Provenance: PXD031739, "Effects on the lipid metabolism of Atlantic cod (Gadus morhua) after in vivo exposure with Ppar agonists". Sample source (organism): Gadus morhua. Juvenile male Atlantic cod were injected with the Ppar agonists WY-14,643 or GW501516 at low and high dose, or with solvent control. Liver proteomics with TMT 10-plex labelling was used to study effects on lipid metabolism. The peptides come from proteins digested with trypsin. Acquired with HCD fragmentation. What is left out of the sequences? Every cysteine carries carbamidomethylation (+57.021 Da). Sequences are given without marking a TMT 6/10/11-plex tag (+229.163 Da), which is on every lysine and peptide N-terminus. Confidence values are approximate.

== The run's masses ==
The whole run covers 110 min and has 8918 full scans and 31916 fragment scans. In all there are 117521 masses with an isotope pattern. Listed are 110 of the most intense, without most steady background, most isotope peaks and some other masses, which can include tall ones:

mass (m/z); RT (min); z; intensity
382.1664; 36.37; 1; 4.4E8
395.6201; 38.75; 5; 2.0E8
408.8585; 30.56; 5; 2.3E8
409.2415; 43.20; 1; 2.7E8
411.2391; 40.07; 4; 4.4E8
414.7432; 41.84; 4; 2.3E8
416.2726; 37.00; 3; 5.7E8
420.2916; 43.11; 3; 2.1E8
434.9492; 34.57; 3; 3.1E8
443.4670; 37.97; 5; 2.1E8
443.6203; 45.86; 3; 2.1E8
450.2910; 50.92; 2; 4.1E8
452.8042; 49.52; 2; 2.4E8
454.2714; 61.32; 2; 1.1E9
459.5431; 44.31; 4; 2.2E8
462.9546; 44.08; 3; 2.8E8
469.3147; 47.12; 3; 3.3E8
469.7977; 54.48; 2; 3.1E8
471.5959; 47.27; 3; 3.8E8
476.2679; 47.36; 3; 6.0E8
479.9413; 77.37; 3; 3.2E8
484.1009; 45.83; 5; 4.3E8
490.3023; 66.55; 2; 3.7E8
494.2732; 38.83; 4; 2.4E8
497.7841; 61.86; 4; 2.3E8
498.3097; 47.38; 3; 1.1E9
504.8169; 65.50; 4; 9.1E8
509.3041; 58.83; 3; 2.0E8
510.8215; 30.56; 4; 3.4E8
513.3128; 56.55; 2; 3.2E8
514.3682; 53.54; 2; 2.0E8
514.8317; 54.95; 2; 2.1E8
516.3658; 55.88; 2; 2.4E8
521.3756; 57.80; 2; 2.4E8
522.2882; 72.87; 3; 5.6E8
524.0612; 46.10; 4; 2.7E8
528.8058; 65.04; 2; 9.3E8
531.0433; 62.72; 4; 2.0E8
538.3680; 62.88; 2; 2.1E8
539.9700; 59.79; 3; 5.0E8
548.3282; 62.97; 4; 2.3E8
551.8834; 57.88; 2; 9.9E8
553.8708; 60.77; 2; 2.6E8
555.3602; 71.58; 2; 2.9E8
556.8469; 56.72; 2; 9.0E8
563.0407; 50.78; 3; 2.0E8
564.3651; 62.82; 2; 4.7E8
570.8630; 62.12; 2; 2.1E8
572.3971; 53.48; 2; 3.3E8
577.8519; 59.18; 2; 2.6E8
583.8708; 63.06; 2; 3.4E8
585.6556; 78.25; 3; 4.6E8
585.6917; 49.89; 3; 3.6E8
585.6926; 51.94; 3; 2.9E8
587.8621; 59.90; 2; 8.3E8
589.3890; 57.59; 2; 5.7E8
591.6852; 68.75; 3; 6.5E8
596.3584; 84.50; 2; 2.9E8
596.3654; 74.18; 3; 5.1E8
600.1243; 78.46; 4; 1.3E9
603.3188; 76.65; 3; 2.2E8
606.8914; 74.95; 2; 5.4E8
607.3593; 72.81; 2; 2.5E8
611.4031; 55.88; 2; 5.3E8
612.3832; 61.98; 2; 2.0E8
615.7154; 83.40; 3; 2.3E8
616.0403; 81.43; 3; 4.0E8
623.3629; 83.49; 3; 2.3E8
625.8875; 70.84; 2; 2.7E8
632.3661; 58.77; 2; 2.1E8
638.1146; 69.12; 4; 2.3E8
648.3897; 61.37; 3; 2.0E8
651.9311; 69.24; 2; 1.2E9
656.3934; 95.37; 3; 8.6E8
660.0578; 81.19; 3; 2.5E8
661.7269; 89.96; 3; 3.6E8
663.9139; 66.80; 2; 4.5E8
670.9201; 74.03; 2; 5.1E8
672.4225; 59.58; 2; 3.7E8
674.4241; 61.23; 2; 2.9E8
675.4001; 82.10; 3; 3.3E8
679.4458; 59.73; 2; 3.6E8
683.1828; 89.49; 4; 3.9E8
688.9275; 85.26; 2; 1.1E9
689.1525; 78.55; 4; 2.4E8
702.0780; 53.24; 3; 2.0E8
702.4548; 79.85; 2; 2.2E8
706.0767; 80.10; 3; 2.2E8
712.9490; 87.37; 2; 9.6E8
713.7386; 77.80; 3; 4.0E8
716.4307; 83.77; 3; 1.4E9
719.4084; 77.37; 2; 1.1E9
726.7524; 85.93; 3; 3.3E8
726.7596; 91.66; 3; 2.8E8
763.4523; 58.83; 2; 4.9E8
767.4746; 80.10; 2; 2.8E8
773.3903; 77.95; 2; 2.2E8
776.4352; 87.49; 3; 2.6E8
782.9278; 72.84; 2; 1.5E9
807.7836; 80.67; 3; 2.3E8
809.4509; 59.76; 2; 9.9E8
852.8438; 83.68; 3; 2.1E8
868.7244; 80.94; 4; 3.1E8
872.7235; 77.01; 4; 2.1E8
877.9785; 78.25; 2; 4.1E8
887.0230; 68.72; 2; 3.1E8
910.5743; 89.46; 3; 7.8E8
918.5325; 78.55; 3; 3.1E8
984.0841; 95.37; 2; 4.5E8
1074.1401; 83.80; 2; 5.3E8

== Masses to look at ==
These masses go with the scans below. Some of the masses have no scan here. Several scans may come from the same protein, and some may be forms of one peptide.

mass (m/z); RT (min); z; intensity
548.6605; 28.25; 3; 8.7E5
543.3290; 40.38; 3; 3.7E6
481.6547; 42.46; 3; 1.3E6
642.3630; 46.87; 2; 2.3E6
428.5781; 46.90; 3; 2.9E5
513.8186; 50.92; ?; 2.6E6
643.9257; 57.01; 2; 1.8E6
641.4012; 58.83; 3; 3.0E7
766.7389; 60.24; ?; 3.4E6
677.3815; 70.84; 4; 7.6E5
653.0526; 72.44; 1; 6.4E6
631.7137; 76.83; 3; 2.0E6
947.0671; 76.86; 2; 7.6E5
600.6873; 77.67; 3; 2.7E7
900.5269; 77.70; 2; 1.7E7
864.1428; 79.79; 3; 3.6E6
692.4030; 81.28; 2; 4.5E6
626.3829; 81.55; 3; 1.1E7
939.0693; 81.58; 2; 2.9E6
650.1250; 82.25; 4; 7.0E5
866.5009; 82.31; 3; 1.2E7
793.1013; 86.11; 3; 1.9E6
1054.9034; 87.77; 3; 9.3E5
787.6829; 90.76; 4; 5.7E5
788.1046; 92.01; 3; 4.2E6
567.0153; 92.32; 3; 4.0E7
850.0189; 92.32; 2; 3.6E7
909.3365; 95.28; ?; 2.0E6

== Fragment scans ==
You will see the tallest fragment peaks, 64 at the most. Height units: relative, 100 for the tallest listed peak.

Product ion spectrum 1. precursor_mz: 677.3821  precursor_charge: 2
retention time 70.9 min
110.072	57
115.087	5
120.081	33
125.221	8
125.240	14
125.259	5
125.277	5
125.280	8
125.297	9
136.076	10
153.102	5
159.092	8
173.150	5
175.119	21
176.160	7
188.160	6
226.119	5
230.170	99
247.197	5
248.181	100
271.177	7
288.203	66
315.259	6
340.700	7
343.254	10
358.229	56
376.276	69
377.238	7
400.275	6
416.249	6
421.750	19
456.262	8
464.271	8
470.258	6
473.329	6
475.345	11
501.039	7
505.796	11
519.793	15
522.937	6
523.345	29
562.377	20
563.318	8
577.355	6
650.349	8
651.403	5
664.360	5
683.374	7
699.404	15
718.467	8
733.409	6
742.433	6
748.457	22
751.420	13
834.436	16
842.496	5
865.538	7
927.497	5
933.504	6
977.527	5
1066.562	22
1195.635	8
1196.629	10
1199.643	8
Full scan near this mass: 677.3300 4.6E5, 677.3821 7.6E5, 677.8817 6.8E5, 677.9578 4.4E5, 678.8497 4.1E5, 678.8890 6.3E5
Interpreted peaks: [(120.08, "immonium F"), (175.12, "y1"), (230.17, "intact tag"), (271.18, "y2-NH3"), (288.20, "y2"), (377.24, "b1"), (464.27, "b2"), (577.36, "b3"), (733.41, "b5-H2O"), (751.42, "b5"), (977.53, "y9"), (1066.56, "b8")]
Best hit: FSLSSVTDLR (confidence 0.85)
Source protein: Angiotensinogen (AGT, A0A8C4ZSL9)

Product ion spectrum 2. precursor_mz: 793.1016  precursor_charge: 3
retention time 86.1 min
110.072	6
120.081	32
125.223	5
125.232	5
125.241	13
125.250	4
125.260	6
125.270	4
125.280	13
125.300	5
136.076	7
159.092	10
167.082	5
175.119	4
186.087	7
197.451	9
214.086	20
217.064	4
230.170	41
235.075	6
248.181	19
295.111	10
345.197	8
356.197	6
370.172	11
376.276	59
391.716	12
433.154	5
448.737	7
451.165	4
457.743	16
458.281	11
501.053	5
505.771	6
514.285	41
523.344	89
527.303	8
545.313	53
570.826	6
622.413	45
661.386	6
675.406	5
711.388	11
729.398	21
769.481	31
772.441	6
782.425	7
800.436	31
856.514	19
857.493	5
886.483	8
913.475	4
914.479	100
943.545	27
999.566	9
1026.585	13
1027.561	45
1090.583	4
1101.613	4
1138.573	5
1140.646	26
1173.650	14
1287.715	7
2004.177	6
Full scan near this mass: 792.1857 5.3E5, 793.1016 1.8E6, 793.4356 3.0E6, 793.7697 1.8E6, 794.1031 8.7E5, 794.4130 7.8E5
Interpreted peaks: [(120.08, "immonium F"), (186.09, "internal AN"), (217.06, "internal M(+15.99)S-H2O"), (230.17, "intact tag"), (235.08, "internal M(+15.99)S"), (295.11, "internal FM(+15.99)"), (345.20, "b1"), (370.17, "internal PSAN"), (376.28, "y1"), (458.28, "b2"), (523.34, "y2"), (527.30, "b3-H2O"), (545.31, "b3"), (622.41, "y3"), (711.39, "b5-H2O"), (729.40, "b5"), (769.48, "y4"), (772.44, "a6"), (782.43, "b6-H2O"), (800.44, "b6"), (856.51, "y5"), (886.48, "a7"), (914.48, "b7"), (943.55, "y6"), (999.57, "a8"), (1026.59, "y7-CH4SO"), (1027.56, "b8"), (1090.58, "y7"), (1140.65, "b9"), (1173.65, "y8-CH4SO"), (1287.72, "b10")]
Best hit: DLSPSANLLFM(+15.99)SSFVFK (confidence 0.99)
Source protein: Angiotensinogen (AGT, A0A8C4ZSL9)

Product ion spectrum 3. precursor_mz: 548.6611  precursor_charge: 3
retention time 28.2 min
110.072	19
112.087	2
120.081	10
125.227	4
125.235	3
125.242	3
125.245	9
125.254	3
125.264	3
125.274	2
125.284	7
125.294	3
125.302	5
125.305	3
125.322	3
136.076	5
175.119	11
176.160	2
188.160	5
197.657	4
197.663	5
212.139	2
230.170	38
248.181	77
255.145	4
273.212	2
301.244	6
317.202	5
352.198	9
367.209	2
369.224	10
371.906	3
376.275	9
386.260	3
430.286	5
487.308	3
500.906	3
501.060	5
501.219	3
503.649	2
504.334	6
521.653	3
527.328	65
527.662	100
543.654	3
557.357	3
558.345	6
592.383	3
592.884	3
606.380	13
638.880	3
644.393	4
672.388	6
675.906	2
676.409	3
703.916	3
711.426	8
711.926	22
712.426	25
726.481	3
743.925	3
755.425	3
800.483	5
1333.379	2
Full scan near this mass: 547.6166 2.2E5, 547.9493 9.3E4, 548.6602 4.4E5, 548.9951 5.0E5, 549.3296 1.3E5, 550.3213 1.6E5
Interpreted peaks: [(112.09, "immonium R-NH3"), (175.12, "y1"), (230.17, "intact tag"), (255.15, "y2-NH3"), (317.20, "b1"), (352.20, "y3-NH3"), (369.22, "y3"), (430.29, "b2"), (527.33, "parent-CH4SO+++"), (527.66, "parent-CH4SO+++ iso1"), (558.35, "b3"), (644.39, "a4"), (672.39, "b4"), (726.48, "y4"), (755.43, "b5-CH4SO")]
Best hit: SLQNM(+15.99)VKPPR (confidence 0.90)
Source protein: Scinderin like b (scinlb, A0A8C5FKA3)

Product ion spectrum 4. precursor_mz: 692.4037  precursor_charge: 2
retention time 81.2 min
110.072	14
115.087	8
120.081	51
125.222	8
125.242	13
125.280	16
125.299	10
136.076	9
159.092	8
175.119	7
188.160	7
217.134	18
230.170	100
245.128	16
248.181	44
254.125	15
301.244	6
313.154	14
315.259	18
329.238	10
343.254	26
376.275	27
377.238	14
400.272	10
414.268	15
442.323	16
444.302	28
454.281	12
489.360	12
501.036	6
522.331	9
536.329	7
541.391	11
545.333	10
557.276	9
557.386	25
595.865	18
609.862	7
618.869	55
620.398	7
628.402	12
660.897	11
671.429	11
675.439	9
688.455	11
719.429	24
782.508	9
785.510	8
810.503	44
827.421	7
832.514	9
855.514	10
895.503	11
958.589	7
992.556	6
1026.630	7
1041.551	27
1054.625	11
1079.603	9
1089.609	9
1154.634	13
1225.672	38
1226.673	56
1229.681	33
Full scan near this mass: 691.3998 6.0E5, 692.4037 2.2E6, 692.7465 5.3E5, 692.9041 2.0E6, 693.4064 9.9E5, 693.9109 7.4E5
Interpreted peaks: [(120.08, "immonium F"), (230.17, "intact tag"), (313.15, "y2"), (315.26, "a1"), (343.25, "b1"), (414.27, "b5++"), (444.30, "b2"), (454.28, "b6-NH3++"), (536.33, "b7++"), (557.28, "y4"), (557.39, "b3"), (609.86, "b8++"), (671.43, "b4"), (810.50, "b5-NH3"), (827.42, "y6"), (1041.55, "y8"), (1054.63, "b7-NH3")]
Best hit: LTINRPFFF (confidence 0.99)
Source protein: Angiotensinogen (AGT, A0A8C4ZSL9)

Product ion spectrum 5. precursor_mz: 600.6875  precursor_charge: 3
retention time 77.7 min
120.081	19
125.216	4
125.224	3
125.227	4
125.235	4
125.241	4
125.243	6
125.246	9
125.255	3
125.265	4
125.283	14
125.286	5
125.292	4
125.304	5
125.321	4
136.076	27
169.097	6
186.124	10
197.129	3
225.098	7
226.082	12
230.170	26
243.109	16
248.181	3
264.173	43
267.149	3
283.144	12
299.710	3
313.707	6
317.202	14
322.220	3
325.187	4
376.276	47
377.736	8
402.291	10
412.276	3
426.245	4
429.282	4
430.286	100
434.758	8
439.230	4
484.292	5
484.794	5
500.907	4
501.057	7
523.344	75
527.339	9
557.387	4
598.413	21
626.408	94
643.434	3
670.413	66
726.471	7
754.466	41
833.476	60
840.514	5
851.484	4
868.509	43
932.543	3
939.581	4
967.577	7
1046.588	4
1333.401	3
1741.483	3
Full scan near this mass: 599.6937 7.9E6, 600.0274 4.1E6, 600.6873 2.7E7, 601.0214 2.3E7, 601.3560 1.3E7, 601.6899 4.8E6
Interpreted peaks: [(120.08, "immonium F"), (136.08, "immonium Y"), (197.13, "internal PV"), (230.17, "intact tag"), (243.11, "internal QN"), (317.20, "b1"), (325.19, "internal PVQ"), (376.28, "y1"), (402.29, "a2"), (412.28, "b2-H2O"), (430.29, "b2"), (439.23, "internal PVQN"), (523.34, "y2"), (527.34, "b3"), (598.41, "a4"), (626.41, "b4"), (670.41, "y3"), (726.47, "a5"), (754.47, "b5"), (833.48, "y4"), (840.51, "a6"), (851.48, "b6-NH3"), (868.51, "b6"), (932.54, "y5"), (939.58, "a7"), (967.58, "b7"), (1046.59, "y6")]
Best hit: SLPVQNVYFFK (confidence 0.99)
Source protein: Vitronectin b (vtnb, A0A8C5CHK9)

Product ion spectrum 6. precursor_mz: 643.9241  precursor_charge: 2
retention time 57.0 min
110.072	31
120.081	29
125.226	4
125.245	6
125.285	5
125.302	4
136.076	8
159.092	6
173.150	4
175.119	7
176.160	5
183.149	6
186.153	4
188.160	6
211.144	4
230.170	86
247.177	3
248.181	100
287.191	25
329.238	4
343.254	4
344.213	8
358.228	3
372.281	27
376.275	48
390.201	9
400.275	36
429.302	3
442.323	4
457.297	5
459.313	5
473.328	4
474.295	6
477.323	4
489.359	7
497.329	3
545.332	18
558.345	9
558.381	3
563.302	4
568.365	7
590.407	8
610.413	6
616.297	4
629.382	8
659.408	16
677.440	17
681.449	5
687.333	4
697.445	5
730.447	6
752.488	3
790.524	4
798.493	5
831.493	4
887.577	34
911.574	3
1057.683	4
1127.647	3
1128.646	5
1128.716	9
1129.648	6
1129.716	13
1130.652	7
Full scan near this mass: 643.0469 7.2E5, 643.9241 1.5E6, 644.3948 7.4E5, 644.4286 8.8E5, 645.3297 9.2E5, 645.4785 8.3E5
Interpreted peaks: [(230.17, "intact tag"), (287.19, "b1"), (372.28, "a2"), (376.28, "y1"), (400.28, "b2"), (489.36, "y2"), (497.33, "b3"), (590.41, "y3"), (610.41, "b4"), (677.44, "y4"), (697.45, "b5"), (790.52, "y5"), (798.49, "b6"), (887.58, "y6"), (911.57, "b7")]
Best hit: GLPISTIK (confidence 0.99)
Source protein: Scinderin like b (scinlb, A0A8C5FKA3)

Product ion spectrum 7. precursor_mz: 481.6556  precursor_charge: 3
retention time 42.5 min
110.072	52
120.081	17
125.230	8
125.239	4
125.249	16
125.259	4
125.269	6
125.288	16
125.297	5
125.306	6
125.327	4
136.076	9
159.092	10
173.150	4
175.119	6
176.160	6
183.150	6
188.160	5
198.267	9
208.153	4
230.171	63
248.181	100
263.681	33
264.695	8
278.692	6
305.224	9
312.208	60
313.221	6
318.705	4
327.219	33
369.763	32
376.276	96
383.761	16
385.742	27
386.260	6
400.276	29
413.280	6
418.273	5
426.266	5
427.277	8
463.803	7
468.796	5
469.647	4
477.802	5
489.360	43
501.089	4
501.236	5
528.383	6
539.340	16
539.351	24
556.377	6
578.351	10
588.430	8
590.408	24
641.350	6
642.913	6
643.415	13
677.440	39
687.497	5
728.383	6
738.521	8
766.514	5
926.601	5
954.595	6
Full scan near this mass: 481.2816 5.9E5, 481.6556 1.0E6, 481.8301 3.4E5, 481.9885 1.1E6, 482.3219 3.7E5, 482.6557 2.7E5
Relative to scan 6, the neutral mass is about 156.11 Da heavier. The peaks in common include scan 6's y1, y2, y3 and y4. Shifted by that mass: that scan's b2 to 556.38 (b3 here), b4 to 766.51 (b5 here), b6 to 954.60 (b7 here).
Interpreted peaks: [(230.17, "intact tag"), (278.69, "b3++"), (318.71, "b4-NH3++"), (327.22, "b4++"), (376.28, "y1"), (383.76, "b5++"), (418.27, "b6-H2O++"), (426.27, "b2-NH3"), (427.28, "b6++"), (468.80, "b7-H2O++"), (477.80, "b7++"), (489.36, "y2"), (528.38, "a3"), (539.35, "b3-NH3"), (556.38, "b3"), (590.41, "y3"), (677.44, "y4"), (738.52, "a5"), (766.51, "b5"), (926.60, "a7"), (954.60, "b7")]
Best hit: RGLPISTIK (confidence 0.99)
Source protein: Scinderin like b (scinlb, A0A8C5FKA3)

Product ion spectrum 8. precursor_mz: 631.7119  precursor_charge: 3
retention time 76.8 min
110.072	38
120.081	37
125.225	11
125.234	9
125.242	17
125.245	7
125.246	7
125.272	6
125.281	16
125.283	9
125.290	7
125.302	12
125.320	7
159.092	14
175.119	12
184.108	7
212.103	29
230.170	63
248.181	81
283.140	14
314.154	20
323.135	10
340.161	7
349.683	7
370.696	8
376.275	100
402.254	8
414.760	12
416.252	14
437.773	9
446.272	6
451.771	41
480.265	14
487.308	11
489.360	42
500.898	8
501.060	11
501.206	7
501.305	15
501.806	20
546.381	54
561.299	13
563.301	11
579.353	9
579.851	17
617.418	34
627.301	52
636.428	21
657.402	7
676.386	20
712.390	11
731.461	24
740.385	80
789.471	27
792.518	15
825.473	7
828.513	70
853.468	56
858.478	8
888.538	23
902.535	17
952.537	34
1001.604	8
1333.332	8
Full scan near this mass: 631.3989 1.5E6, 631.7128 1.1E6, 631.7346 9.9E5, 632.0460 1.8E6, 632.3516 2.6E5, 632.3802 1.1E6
Interpreted peaks: [(184.11, "internal PN-CO"), (212.10, "internal PN"), (230.17, "intact tag"), (283.14, "internal PNA"), (340.16, "internal PNAG"), (376.28, "y1"), (414.76, "y6++"), (480.27, "b2"), (489.36, "y2"), (546.38, "y3"), (563.30, "b3-CH4SO"), (617.42, "y4"), (627.30, "b3"), (676.39, "b4-CH4SO"), (712.39, "a4"), (731.46, "y5"), (740.39, "b4"), (789.47, "b5-CH4SO"), (825.47, "a5"), (828.51, "y6"), (853.47, "b5"), (888.54, "b6-CH4SO"), (952.54, "b6")]
Best hit: SYM(+15.99)LLVLPNAGIK (confidence 0.99)
Source protein: Angiotensinogen (AGT, A0A8C4ZSL9)

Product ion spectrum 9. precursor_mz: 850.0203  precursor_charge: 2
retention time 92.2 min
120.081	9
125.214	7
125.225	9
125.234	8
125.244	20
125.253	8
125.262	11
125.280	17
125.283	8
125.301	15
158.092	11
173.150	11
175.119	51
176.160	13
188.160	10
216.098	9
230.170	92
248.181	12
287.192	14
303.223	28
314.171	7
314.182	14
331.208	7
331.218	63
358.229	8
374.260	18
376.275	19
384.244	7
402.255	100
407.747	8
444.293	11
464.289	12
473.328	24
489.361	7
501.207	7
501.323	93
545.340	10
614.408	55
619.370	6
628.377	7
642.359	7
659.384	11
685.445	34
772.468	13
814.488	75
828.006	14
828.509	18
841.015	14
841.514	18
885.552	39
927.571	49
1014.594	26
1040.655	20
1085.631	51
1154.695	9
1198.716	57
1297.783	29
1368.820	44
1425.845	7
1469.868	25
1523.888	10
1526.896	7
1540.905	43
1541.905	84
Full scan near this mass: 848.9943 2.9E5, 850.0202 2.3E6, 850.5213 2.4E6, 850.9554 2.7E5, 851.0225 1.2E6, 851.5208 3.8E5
Interpreted peaks: [(158.09, "y1-NH3"), (175.12, "y1"), (216.10, "internal NT"), (230.17, "intact tag"), (303.22, "a1"), (314.17, "internal LAE"), (314.18, "y3-NH3"), (331.21, "y3"), (331.22, "b1"), (374.26, "a2"), (384.24, "b2-H2O"), (402.26, "b2"), (444.29, "y4"), (473.33, "a3"), (501.32, "b3"), (545.34, "y5"), (614.41, "b4"), (642.36, "y6-NH3"), (659.38, "y6"), (685.45, "b5"), (772.47, "y7"), (814.49, "b6"), (841.02, "parent-H2O++"), (841.51, "parent-H2O++ iso1"), (885.55, "y8"), (927.57, "b7"), (1014.59, "y9"), (1040.66, "b8"), (1085.63, "y10"), (1154.70, "b9"), (1198.72, "y11"), (1297.78, "y12"), (1368.82, "b11"), (1425.85, "b12")]
Best hit: TAVLAELLNTLGVR (confidence 0.99)
Source protein: Angiotensinogen (AGT, A0A8C4ZSL9)

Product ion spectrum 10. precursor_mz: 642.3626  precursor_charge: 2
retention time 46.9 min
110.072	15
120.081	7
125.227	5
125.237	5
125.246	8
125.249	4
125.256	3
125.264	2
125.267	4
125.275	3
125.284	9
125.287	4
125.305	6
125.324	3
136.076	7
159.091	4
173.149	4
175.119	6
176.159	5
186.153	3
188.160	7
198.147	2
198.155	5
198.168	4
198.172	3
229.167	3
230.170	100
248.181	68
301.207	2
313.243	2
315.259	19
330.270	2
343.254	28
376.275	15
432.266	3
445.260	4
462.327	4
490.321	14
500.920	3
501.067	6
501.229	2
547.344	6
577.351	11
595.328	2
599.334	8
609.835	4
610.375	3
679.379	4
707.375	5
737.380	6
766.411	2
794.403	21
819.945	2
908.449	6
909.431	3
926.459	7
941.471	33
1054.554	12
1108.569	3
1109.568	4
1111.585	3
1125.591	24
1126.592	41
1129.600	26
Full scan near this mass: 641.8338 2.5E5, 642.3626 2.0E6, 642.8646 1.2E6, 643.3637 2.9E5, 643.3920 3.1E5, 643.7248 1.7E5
Interpreted peaks: [(120.08, "immonium F"), (230.17, "intact tag"), (315.26, "a1"), (343.25, "b1"), (376.28, "y1"), (462.33, "a2"), (490.32, "b2"), (547.34, "b3"), (577.35, "y3"), (679.38, "a4"), (707.38, "b4"), (737.38, "y4"), (766.41, "a5"), (794.40, "b5"), (908.45, "b6"), (941.47, "y6")]
Best hit: LFGCSNK (confidence 0.99)
Source protein: Scinderin like b (scinlb, A0A8C5FKA3)

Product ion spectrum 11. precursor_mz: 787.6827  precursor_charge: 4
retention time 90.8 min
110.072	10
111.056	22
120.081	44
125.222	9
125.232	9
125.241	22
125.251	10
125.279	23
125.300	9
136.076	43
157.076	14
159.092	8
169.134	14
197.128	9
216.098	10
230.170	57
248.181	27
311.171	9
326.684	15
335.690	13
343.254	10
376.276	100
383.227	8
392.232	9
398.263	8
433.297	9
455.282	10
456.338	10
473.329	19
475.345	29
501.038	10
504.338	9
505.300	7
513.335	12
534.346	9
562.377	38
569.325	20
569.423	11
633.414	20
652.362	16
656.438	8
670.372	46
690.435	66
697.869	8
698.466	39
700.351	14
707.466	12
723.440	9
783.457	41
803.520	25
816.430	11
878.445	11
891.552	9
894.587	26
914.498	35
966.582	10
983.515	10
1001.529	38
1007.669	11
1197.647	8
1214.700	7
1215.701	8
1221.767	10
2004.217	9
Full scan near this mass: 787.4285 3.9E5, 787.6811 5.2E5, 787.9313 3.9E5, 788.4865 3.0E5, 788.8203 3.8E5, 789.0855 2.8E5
Interpreted peaks: [(120.08, "immonium F"), (136.08, "immonium Y"), (169.13, "internal PV-CO"), (197.13, "internal PV"), (216.10, "internal NT"), (230.17, "intact tag"), (311.17, "internal PVN"), (376.28, "y1"), (455.28, "b3"), (475.35, "y2"), (562.38, "y3"), (569.33, "b4"), (633.41, "y4"), (652.36, "b5-H2O"), (670.37, "b5"), (690.44, "y5"), (783.46, "b6"), (803.52, "y6"), (914.50, "b7"), (966.58, "y7"), (983.52, "b8-H2O"), (1001.53, "b8"), (1197.65, "b10"), (1214.70, "y9"), (1215.70, "y9 iso1")]
Best hit: GPANTLMSPVNTYGSLVTFYLGASVK with an M+2 precursor (confidence 0.98)
Source protein: Angiotensinogen (AGT, A0A8C4ZSL9)

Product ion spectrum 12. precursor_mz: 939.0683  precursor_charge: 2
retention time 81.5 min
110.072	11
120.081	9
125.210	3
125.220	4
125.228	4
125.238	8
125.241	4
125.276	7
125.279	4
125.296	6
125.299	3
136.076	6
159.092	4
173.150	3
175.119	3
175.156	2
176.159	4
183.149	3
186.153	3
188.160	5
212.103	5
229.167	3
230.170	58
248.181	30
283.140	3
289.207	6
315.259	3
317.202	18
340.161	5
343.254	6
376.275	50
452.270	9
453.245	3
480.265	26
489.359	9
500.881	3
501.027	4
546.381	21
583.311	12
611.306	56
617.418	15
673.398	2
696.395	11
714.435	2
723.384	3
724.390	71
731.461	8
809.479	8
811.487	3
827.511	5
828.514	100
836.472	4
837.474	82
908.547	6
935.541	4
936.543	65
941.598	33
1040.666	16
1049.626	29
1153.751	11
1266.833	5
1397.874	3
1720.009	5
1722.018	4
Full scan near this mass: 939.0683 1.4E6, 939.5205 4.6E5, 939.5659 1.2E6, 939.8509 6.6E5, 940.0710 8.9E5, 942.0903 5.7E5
Relative to scan 8, this peptide measures about 15.99 Da lighter. Shared peaks include scan 8's b2, y1, y2, y3, y4, y5 and y6. Shifted by that mass: that scan's b3 to 611.31, b4 to 724.39, b5 to 837.47, b6 to 936.54.
Interpreted peaks: [(136.08, "immonium Y"), (212.10, "internal PN"), (230.17, "intact tag"), (283.14, "internal PNA"), (289.21, "a1"), (317.20, "b1"), (340.16, "internal PNAG"), (376.28, "y1"), (452.27, "a2"), (453.25, "internal PNAGI"), (480.27, "b2"), (489.36, "y2"), (546.38, "y3"), (583.31, "a3"), (611.31, "b3"), (617.42, "y4"), (696.40, "a4"), (714.44, "y5-NH3"), (724.39, "b4"), (731.46, "y5"), (809.48, "a5"), (811.49, "y6-NH3"), (828.51, "y6"), (837.47, "b5"), (908.55, "a6"), (936.54, "b6"), (941.60, "y7"), (1040.67, "y8"), (1049.63, "b7"), (1153.75, "y9"), (1266.83, "y10"), (1397.87, "y11")]
Best hit: SYMLLVLPNAGIK (confidence 0.99)
Source protein: Angiotensinogen (AGT, A0A8C4ZSL9)

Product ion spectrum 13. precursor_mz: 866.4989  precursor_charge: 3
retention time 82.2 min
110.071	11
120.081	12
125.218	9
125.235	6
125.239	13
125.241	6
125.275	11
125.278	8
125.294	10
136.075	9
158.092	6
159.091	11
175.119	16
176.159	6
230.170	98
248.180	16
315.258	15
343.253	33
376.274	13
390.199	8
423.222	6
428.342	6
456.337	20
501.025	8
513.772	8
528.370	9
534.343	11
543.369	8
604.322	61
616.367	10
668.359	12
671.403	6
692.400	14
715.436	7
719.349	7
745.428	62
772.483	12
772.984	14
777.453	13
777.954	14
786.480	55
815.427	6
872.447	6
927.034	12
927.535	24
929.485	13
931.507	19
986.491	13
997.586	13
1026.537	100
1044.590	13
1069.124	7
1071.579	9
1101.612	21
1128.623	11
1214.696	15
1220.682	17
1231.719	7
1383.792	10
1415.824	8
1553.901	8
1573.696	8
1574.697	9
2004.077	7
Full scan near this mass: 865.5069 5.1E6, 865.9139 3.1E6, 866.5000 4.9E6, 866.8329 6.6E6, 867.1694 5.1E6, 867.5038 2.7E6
Interpreted peaks: [(158.09, "y1-NH3"), (159.09, "immonium W"), (175.12, "y1"), (230.17, "intact tag"), (315.26, "a1"), (343.25, "b1"), (423.22, "internal PPID"), (428.34, "a2"), (456.34, "b2"), (513.77, "y10++"), (528.37, "internal GIK"), (543.37, "b3"), (604.32, "y6"), (692.40, "y11++"), (719.35, "y7"), (745.43, "b5"), (777.45, "y13++"), (777.95, "y13++ iso1"), (786.48, "b10++"), (927.03, "y15++"), (927.54, "y15++ iso1"), (929.49, "y9"), (931.51, "b6"), (997.59, "b14++"), (1026.54, "y10"), (1044.59, "b7"), (1071.58, "y18++"), (1101.61, "b8"), (1214.70, "b9"), (1383.79, "y11"), (1553.90, "y13")]
Best hit: LISSDWLGIKPPIDAAMVGR (confidence 0.99)
Source protein: Vitronectin b (vtnb, A0A8C5CHK9)

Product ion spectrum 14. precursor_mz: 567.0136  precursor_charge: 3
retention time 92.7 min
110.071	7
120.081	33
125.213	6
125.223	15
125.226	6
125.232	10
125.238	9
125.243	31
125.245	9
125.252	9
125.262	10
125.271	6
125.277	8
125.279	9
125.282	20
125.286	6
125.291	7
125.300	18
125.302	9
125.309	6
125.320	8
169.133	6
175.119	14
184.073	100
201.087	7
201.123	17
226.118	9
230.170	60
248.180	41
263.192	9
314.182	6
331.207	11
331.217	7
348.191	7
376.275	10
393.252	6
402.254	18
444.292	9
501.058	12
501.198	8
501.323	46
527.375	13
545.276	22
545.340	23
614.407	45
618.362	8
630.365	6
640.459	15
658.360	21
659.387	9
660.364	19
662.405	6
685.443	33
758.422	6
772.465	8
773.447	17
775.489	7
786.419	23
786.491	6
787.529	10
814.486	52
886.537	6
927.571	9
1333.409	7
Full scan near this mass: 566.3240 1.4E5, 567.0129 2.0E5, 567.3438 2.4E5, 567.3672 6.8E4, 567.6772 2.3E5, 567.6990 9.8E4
Same neutral mass as scan 9, at another charge and at about the same time. Recurring here: scan 9's b6, b7, y1, y3, y4, y5, y6 and y7.
Interpreted peaks: [(175.12, "y1"), (230.17, "intact tag"), (314.18, "y3-NH3"), (331.21, "y3"), (331.22, "b1"), (402.25, "b2"), (444.29, "y4"), (501.32, "b3"), (545.34, "y5"), (614.41, "b4"), (659.39, "y6"), (685.44, "b5"), (772.47, "y7"), (786.49, "a6"), (814.49, "b6"), (927.57, "b7")]
Best hit: TAVLAELLNTLGVR (confidence 0.99)
Source protein: Angiotensinogen (AGT, A0A8C4ZSL9)

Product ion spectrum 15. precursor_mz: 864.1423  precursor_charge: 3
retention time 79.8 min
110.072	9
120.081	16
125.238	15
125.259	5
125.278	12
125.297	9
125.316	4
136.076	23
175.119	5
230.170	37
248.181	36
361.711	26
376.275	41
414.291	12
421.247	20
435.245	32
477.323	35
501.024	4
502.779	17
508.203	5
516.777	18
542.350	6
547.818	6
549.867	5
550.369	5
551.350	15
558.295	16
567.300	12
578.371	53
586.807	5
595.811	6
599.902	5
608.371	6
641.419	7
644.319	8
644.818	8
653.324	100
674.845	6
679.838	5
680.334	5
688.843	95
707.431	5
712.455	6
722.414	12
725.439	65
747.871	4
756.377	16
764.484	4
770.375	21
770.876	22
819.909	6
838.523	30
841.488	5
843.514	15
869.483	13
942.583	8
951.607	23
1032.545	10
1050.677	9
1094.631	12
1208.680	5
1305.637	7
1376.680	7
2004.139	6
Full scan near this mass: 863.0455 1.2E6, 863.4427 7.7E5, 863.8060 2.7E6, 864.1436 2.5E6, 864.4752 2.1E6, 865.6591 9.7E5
Interpreted peaks: [(110.07, "immonium H"), (120.08, "immonium F"), (136.08, "immonium Y"), (230.17, "intact tag"), (361.71, "b5++"), (376.28, "y1"), (414.29, "b2"), (435.25, "b6++"), (477.32, "y2"), (516.78, "b7++"), (551.35, "b3"), (558.30, "b8-H2O++"), (567.30, "b8++"), (578.37, "y3"), (586.81, "b9-H2O++"), (595.81, "b9++"), (608.37, "b4"), (644.32, "b10-H2O++"), (644.82, "b10-NH3++"), (653.32, "b10++"), (679.84, "b11-H2O++"), (680.33, "b11-NH3++"), (688.84, "b11++"), (707.43, "y4-H2O"), (722.41, "b5"), (725.44, "y4"), (770.38, "b12++"), (770.88, "b12++ iso1"), (819.91, "b13++"), (838.52, "y5"), (841.49, "a6"), (869.48, "b6"), (951.61, "y6"), (1032.55, "b7"), (1050.68, "y7"), (1305.64, "b10"), (1376.68, "b11")]
Best hit: ALHGNFYTGDAYVLLFTTK with an M+1 precursor (confidence 0.99)
Source protein: Scinderin like b (scinlb, A0A8C5FKA3)

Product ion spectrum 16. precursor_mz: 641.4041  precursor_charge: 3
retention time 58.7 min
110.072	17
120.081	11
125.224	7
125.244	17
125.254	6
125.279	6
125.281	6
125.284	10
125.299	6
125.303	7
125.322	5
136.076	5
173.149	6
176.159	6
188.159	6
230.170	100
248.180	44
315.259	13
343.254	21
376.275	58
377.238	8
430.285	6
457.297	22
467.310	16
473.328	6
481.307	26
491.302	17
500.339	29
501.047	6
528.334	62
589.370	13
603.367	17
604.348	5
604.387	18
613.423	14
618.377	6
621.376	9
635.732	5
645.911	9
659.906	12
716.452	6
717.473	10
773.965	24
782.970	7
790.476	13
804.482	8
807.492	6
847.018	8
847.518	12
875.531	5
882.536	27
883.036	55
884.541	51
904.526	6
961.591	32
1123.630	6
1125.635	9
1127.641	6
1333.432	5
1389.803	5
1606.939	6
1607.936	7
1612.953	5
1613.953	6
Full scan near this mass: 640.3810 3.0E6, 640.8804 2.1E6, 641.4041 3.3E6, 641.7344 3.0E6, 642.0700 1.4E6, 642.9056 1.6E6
Interpreted peaks: [(120.08, "immonium F"), (230.17, "intact tag"), (315.26, "a1"), (343.25, "b1"), (376.28, "y1"), (430.29, "b2"), (481.31, "b5++"), (491.30, "y2"), (603.37, "b7++"), (604.35, "b4"), (604.39, "y3"), (635.73, "parent-NH3+++"), (659.91, "b8++"), (716.45, "b9++"), (717.47, "y4"), (773.97, "b10++"), (790.48, "y10++"), (847.52, "y5-NH3")]
Best hit: LSSSKPFIIDK (confidence 0.99)
Source protein: Angiotensinogen (AGT, A0A8C4ZSL9)

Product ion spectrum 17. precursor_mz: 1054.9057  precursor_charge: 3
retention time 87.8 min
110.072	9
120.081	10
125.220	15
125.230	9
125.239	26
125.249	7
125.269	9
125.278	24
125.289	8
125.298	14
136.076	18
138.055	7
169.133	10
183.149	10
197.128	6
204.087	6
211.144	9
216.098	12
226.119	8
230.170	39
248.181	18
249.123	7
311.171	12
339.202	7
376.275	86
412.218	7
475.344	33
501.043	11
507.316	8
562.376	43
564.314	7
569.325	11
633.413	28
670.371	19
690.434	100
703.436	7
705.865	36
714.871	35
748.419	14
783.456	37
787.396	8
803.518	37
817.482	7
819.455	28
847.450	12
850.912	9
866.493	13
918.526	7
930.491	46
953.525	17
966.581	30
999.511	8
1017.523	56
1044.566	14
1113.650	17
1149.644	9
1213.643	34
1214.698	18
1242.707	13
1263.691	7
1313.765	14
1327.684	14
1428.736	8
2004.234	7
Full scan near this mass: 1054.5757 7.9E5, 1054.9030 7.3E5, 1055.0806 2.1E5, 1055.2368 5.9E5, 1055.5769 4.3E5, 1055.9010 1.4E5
Interpreted peaks: [(120.08, "immonium F"), (136.08, "immonium Y"), (169.13, "internal PV-CO"), (197.13, "internal PV"), (216.10, "internal NT"), (230.17, "intact tag"), (249.12, "internal TF"), (311.17, "internal PVN"), (376.28, "y1"), (412.22, "internal PVNT"), (475.34, "y2"), (562.38, "y3"), (569.33, "b4"), (633.41, "y4"), (670.37, "b5"), (690.43, "y5"), (783.46, "b6"), (803.52, "y6"), (866.49, "b7-CH4SO"), (930.49, "b7"), (953.53, "b8-CH4SO"), (966.58, "y7"), (999.51, "b8-H2O"), (1017.52, "b8"), (1113.65, "y8"), (1149.64, "b10-CH4SO"), (1213.64, "b10"), (1214.70, "y9"), (1263.69, "b11-CH4SO"), (1313.77, "y10"), (1327.68, "b11"), (1428.74, "b12")]
Best hit: GPANTLM(+15.99)SPVNTYGSLVTFYLGASVK with an M+1 precursor (confidence 0.99)
Source protein: Angiotensinogen (AGT, A0A8C4ZSL9)

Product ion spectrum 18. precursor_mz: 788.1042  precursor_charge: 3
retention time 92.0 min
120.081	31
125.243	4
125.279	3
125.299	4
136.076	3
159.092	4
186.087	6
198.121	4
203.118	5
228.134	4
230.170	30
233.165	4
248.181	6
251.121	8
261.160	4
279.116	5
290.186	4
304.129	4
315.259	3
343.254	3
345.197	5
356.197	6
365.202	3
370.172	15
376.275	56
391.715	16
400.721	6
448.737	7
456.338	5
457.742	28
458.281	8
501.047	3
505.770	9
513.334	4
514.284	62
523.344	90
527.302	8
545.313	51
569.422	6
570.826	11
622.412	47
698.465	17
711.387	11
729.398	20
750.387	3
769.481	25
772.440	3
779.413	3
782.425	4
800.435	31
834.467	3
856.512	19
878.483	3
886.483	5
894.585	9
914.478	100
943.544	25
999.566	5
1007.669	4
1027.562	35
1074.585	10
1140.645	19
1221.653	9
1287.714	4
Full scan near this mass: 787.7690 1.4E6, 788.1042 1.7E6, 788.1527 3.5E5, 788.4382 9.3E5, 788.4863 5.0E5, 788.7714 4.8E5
Interpreted peaks: [(120.08, "immonium F"), (186.09, "internal AN"), (228.13, "internal NL"), (230.17, "intact tag"), (233.17, "internal LF-CO"), (251.12, "internal FM-CO"), (261.16, "internal LF"), (279.12, "internal FM"), (345.20, "b1"), (370.17, "internal PSAN"), (376.28, "y1"), (458.28, "b2"), (523.34, "y2"), (527.30, "b3-H2O"), (545.31, "b3"), (622.41, "y3"), (711.39, "b5-H2O"), (729.40, "b5"), (769.48, "y4"), (772.44, "a6"), (782.43, "b6-H2O"), (800.44, "b6"), (856.51, "y5"), (886.48, "a7"), (914.48, "b7"), (943.54, "y6"), (999.57, "a8"), (1027.56, "b8"), (1074.59, "y7"), (1140.65, "b9"), (1221.65, "y8"), (1287.71, "b10")]
Best hit: DLSPSANLLFMSSFVFK with an M+1 precursor (confidence 0.99)
Source protein: Angiotensinogen (AGT, A0A8C4ZSL9)

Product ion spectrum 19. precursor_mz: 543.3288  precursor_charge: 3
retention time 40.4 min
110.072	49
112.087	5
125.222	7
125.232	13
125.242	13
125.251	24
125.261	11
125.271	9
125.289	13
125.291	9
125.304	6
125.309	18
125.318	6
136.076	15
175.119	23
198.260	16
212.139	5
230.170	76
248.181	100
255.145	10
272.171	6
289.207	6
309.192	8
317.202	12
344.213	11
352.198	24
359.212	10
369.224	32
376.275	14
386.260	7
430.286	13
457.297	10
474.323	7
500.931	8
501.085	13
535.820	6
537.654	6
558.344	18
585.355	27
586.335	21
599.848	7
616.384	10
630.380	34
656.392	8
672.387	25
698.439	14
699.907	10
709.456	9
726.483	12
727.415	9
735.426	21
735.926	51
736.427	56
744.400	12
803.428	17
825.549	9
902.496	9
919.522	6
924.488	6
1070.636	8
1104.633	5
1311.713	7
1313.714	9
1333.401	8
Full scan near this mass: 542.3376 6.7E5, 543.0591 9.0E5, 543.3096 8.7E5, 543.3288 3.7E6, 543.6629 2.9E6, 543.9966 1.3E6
Relative to scan 3, this peptide measures about 16.00 Da lighter. The peaks in common include scan 3's b1, b2, b3, b4, y1, y3 and y4.
Interpreted peaks: [(112.09, "immonium R-NH3"), (175.12, "y1"), (230.17, "intact tag"), (255.15, "y2-NH3"), (272.17, "y2"), (289.21, "a1"), (317.20, "b1"), (352.20, "y3-NH3"), (369.22, "y3"), (430.29, "b2"), (535.82, "y7++"), (537.65, "parent-NH3+++"), (558.34, "b3"), (599.85, "y8++"), (630.38, "b7++"), (656.39, "y9++"), (672.39, "b4"), (709.46, "y4-NH3"), (726.48, "y4"), (803.43, "b5"), (825.55, "y5"), (902.50, "b6"), (1070.64, "y7")]
Best hit: SLQNMVKPPR (confidence 0.99)
Source protein: Scinderin like b (scinlb, A0A8C5FKA3)

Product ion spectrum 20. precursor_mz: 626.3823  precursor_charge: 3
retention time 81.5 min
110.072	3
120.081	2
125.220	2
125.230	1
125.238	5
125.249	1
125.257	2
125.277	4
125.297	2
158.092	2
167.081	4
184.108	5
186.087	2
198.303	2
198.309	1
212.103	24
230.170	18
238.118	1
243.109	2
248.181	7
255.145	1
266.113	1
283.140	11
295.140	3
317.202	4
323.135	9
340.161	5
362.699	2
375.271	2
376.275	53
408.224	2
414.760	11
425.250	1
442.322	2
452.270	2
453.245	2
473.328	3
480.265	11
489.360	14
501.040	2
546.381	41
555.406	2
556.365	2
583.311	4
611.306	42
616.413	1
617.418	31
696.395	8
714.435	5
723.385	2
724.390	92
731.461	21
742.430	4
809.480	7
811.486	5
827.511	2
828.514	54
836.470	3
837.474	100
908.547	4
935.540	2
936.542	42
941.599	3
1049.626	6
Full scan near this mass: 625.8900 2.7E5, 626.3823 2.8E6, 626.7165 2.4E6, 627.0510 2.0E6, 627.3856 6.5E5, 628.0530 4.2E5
Same neutral mass as scan 12, at another charge and at about the same time. Shared peaks include scan 12's b7, y1, y2, y3, y4, y5, y6 and y7.
Interpreted peaks: [(158.09, "internal NA-CO"), (184.11, "internal PN-CO"), (186.09, "internal NA"), (212.10, "internal PN"), (230.17, "intact tag"), (243.11, "internal NAG"), (283.14, "internal PNA"), (317.20, "b1"), (340.16, "internal PNAG"), (376.28, "y1"), (414.76, "y6++"), (452.27, "a2"), (453.25, "internal PNAGI"), (480.27, "b2"), (489.36, "y2"), (546.38, "y3"), (583.31, "a3"), (611.31, "b3"), (617.42, "y4"), (696.40, "a4"), (714.44, "y5-NH3"), (724.39, "b4"), (731.46, "y5"), (809.48, "a5"), (811.49, "y6-NH3"), (828.51, "y6"), (837.47, "b5"), (908.55, "a6"), (936.54, "b6"), (941.60, "y7"), (1049.63, "b7")]
Best hit: SYMLLVLPNAGIK (confidence 0.99)
Source protein: Angiotensinogen (AGT, A0A8C4ZSL9)

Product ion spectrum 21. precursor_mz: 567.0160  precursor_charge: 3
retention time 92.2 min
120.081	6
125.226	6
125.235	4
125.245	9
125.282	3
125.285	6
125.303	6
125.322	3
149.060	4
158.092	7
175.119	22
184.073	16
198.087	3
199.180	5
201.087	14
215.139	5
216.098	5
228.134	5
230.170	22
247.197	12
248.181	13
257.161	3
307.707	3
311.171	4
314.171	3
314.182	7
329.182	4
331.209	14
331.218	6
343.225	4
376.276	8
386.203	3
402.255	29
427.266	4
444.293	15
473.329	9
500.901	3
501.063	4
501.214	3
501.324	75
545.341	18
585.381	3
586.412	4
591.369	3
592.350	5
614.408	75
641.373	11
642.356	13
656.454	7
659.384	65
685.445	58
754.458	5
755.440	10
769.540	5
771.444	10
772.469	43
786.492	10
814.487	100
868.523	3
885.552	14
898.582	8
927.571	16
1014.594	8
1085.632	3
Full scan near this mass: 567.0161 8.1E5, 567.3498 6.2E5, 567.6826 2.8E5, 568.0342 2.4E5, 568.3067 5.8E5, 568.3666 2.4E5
The same neutral mass as scan 9, in a different charge state and at about the same time. Shared peaks include that scan's y3, y4, y5, y6, y7, y8, y9 and y10.
Interpreted peaks: [(158.09, "y1-NH3"), (175.12, "y1"), (198.09, "internal NT-H2O"), (201.09, "internal AE"), (215.14, "internal TL"), (216.10, "internal NT"), (228.13, "internal LN"), (230.17, "intact tag"), (257.16, "y2-NH3"), (311.17, "internal LNT-H2O"), (314.17, "internal LAE"), (314.18, "y3-NH3"), (329.18, "internal LNT"), (331.21, "y3"), (331.22, "b1"), (386.20, "internal NTLG"), (402.26, "b2"), (427.27, "y4-NH3"), (444.29, "y4"), (473.33, "a3"), (501.32, "b3"), (545.34, "y5"), (586.41, "a4"), (614.41, "b4"), (641.37, "y6-H2O"), (642.36, "y6-NH3"), (659.38, "y6"), (685.45, "b5"), (754.46, "y7-H2O"), (755.44, "y7-NH3"), (772.47, "y7"), (786.49, "a6"), (814.49, "b6"), (868.52, "y8-NH3"), (885.55, "y8"), (927.57, "b7"), (1014.59, "y9"), (1085.63, "y10")]
Best hit: TAVLAELLNTLGVR (confidence 0.99)
Source protein: Angiotensinogen (AGT, A0A8C4ZSL9)

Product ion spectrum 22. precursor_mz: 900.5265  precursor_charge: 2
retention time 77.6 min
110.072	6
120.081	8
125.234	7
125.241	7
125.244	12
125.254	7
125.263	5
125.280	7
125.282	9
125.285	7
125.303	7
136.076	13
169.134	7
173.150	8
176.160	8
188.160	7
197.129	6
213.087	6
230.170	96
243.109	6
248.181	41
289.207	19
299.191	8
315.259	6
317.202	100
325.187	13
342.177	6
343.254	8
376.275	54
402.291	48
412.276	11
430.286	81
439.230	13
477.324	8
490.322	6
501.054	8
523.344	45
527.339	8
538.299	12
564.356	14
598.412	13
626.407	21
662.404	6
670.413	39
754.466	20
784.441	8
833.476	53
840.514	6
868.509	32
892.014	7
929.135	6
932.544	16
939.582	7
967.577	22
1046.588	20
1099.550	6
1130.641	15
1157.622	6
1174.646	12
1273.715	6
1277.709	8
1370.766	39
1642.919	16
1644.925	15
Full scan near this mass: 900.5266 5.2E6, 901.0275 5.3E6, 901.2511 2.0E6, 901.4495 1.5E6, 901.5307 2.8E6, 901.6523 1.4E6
Same neutral mass as scan 5, at another charge and at about the same time. The peaks in common include scan 5's b6, b7, y1, y2, y3, y4, y5 and y6.
Interpreted peaks: [(120.08, "immonium F"), (136.08, "immonium Y"), (169.13, "internal PV-CO"), (197.13, "internal PV"), (230.17, "intact tag"), (243.11, "internal QN"), (289.21, "a1"), (317.20, "b1"), (325.19, "internal PVQ"), (342.18, "internal VQN"), (376.28, "y1"), (402.29, "a2"), (412.28, "b2-H2O"), (430.29, "b2"), (439.23, "internal PVQN"), (523.34, "y2"), (527.34, "b3"), (538.30, "internal PVQNV"), (598.41, "a4"), (626.41, "b4"), (670.41, "y3"), (754.47, "b5"), (833.48, "y4"), (840.51, "a6"), (868.51, "b6"), (892.01, "parent-NH3++"), (932.54, "y5"), (939.58, "a7"), (967.58, "b7"), (1046.59, "y6"), (1130.64, "b8"), (1157.62, "y7-NH3"), (1174.65, "y7"), (1273.72, "y8"), (1277.71, "b9"), (1370.77, "y9")]
Best hit: SLPVQNVYFFK (confidence 0.99)
Source protein: Vitronectin b (vtnb, A0A8C5CHK9)

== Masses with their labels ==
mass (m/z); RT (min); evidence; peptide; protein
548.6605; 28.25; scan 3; SLQNM(+15.99)VKPPR; scinlb
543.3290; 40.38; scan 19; SLQNMVKPPR; scinlb
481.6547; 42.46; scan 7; RGLPISTIK; scinlb
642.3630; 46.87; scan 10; LFGCSNK; scinlb
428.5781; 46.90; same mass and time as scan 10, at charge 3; LFGCSNK; scinlb
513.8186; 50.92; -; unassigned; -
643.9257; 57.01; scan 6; GLPISTIK; scinlb
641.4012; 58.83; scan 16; LSSSKPFIIDK; AGT
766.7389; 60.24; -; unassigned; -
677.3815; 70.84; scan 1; FSLSSVTDLR; AGT
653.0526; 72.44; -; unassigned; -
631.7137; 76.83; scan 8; SYM(+15.99)LLVLPNAGIK; AGT
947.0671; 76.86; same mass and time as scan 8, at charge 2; SYM(+15.99)LLVLPNAGIK; AGT
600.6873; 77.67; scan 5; SLPVQNVYFFK; vtnb
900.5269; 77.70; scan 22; SLPVQNVYFFK; vtnb
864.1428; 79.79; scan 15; ALHGNFYTGDAYVLLFTTK with an M+1 precursor; scinlb
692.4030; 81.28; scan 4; LTINRPFFF; AGT
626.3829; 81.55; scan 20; SYMLLVLPNAGIK; AGT
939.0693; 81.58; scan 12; SYMLLVLPNAGIK; AGT
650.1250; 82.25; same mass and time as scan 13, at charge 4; LISSDWLGIKPPIDAAMVGR; vtnb
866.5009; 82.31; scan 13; LISSDWLGIKPPIDAAMVGR; vtnb
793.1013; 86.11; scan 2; DLSPSANLLFM(+15.99)SSFVFK; AGT
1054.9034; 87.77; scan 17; GPANTLM(+15.99)SPVNTYGSLVTFYLGASVK with an M+1 precursor; AGT
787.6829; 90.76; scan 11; GPANTLMSPVNTYGSLVTFYLGASVK with an M+2 precursor; AGT
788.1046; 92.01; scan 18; DLSPSANLLFMSSFVFK with an M+1 precursor; AGT
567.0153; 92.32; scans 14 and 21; TAVLAELLNTLGVR; AGT
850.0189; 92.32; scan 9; TAVLAELLNTLGVR; AGT
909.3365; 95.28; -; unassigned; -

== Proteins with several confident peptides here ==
- Scans 1, 2, 4, 8, 9, 11, 12, 14, 16, 17, 18, 20 and 21: 7 peptides of Angiotensinogen (AGT, A0A8C4ZSL9). These scans cover residues 88-101, 111-136, 238-254, 311-323, 355-364, 388-398 and 427-435 of its 456 residues.
- Scans 3, 6, 7, 10, 15 and 19: 5 peptides of Scinderin like b (scinlb, A0A8C5FKA3). These scans cover residues 36-54, 584-600 and 664-672 of its 739 residues.
- Scans 5, 13 and 22: 2 peptides of Vitronectin b (vtnb, A0A8C5CHK9). These scans cover residues 313-332 and 427-437 of its 483 residues.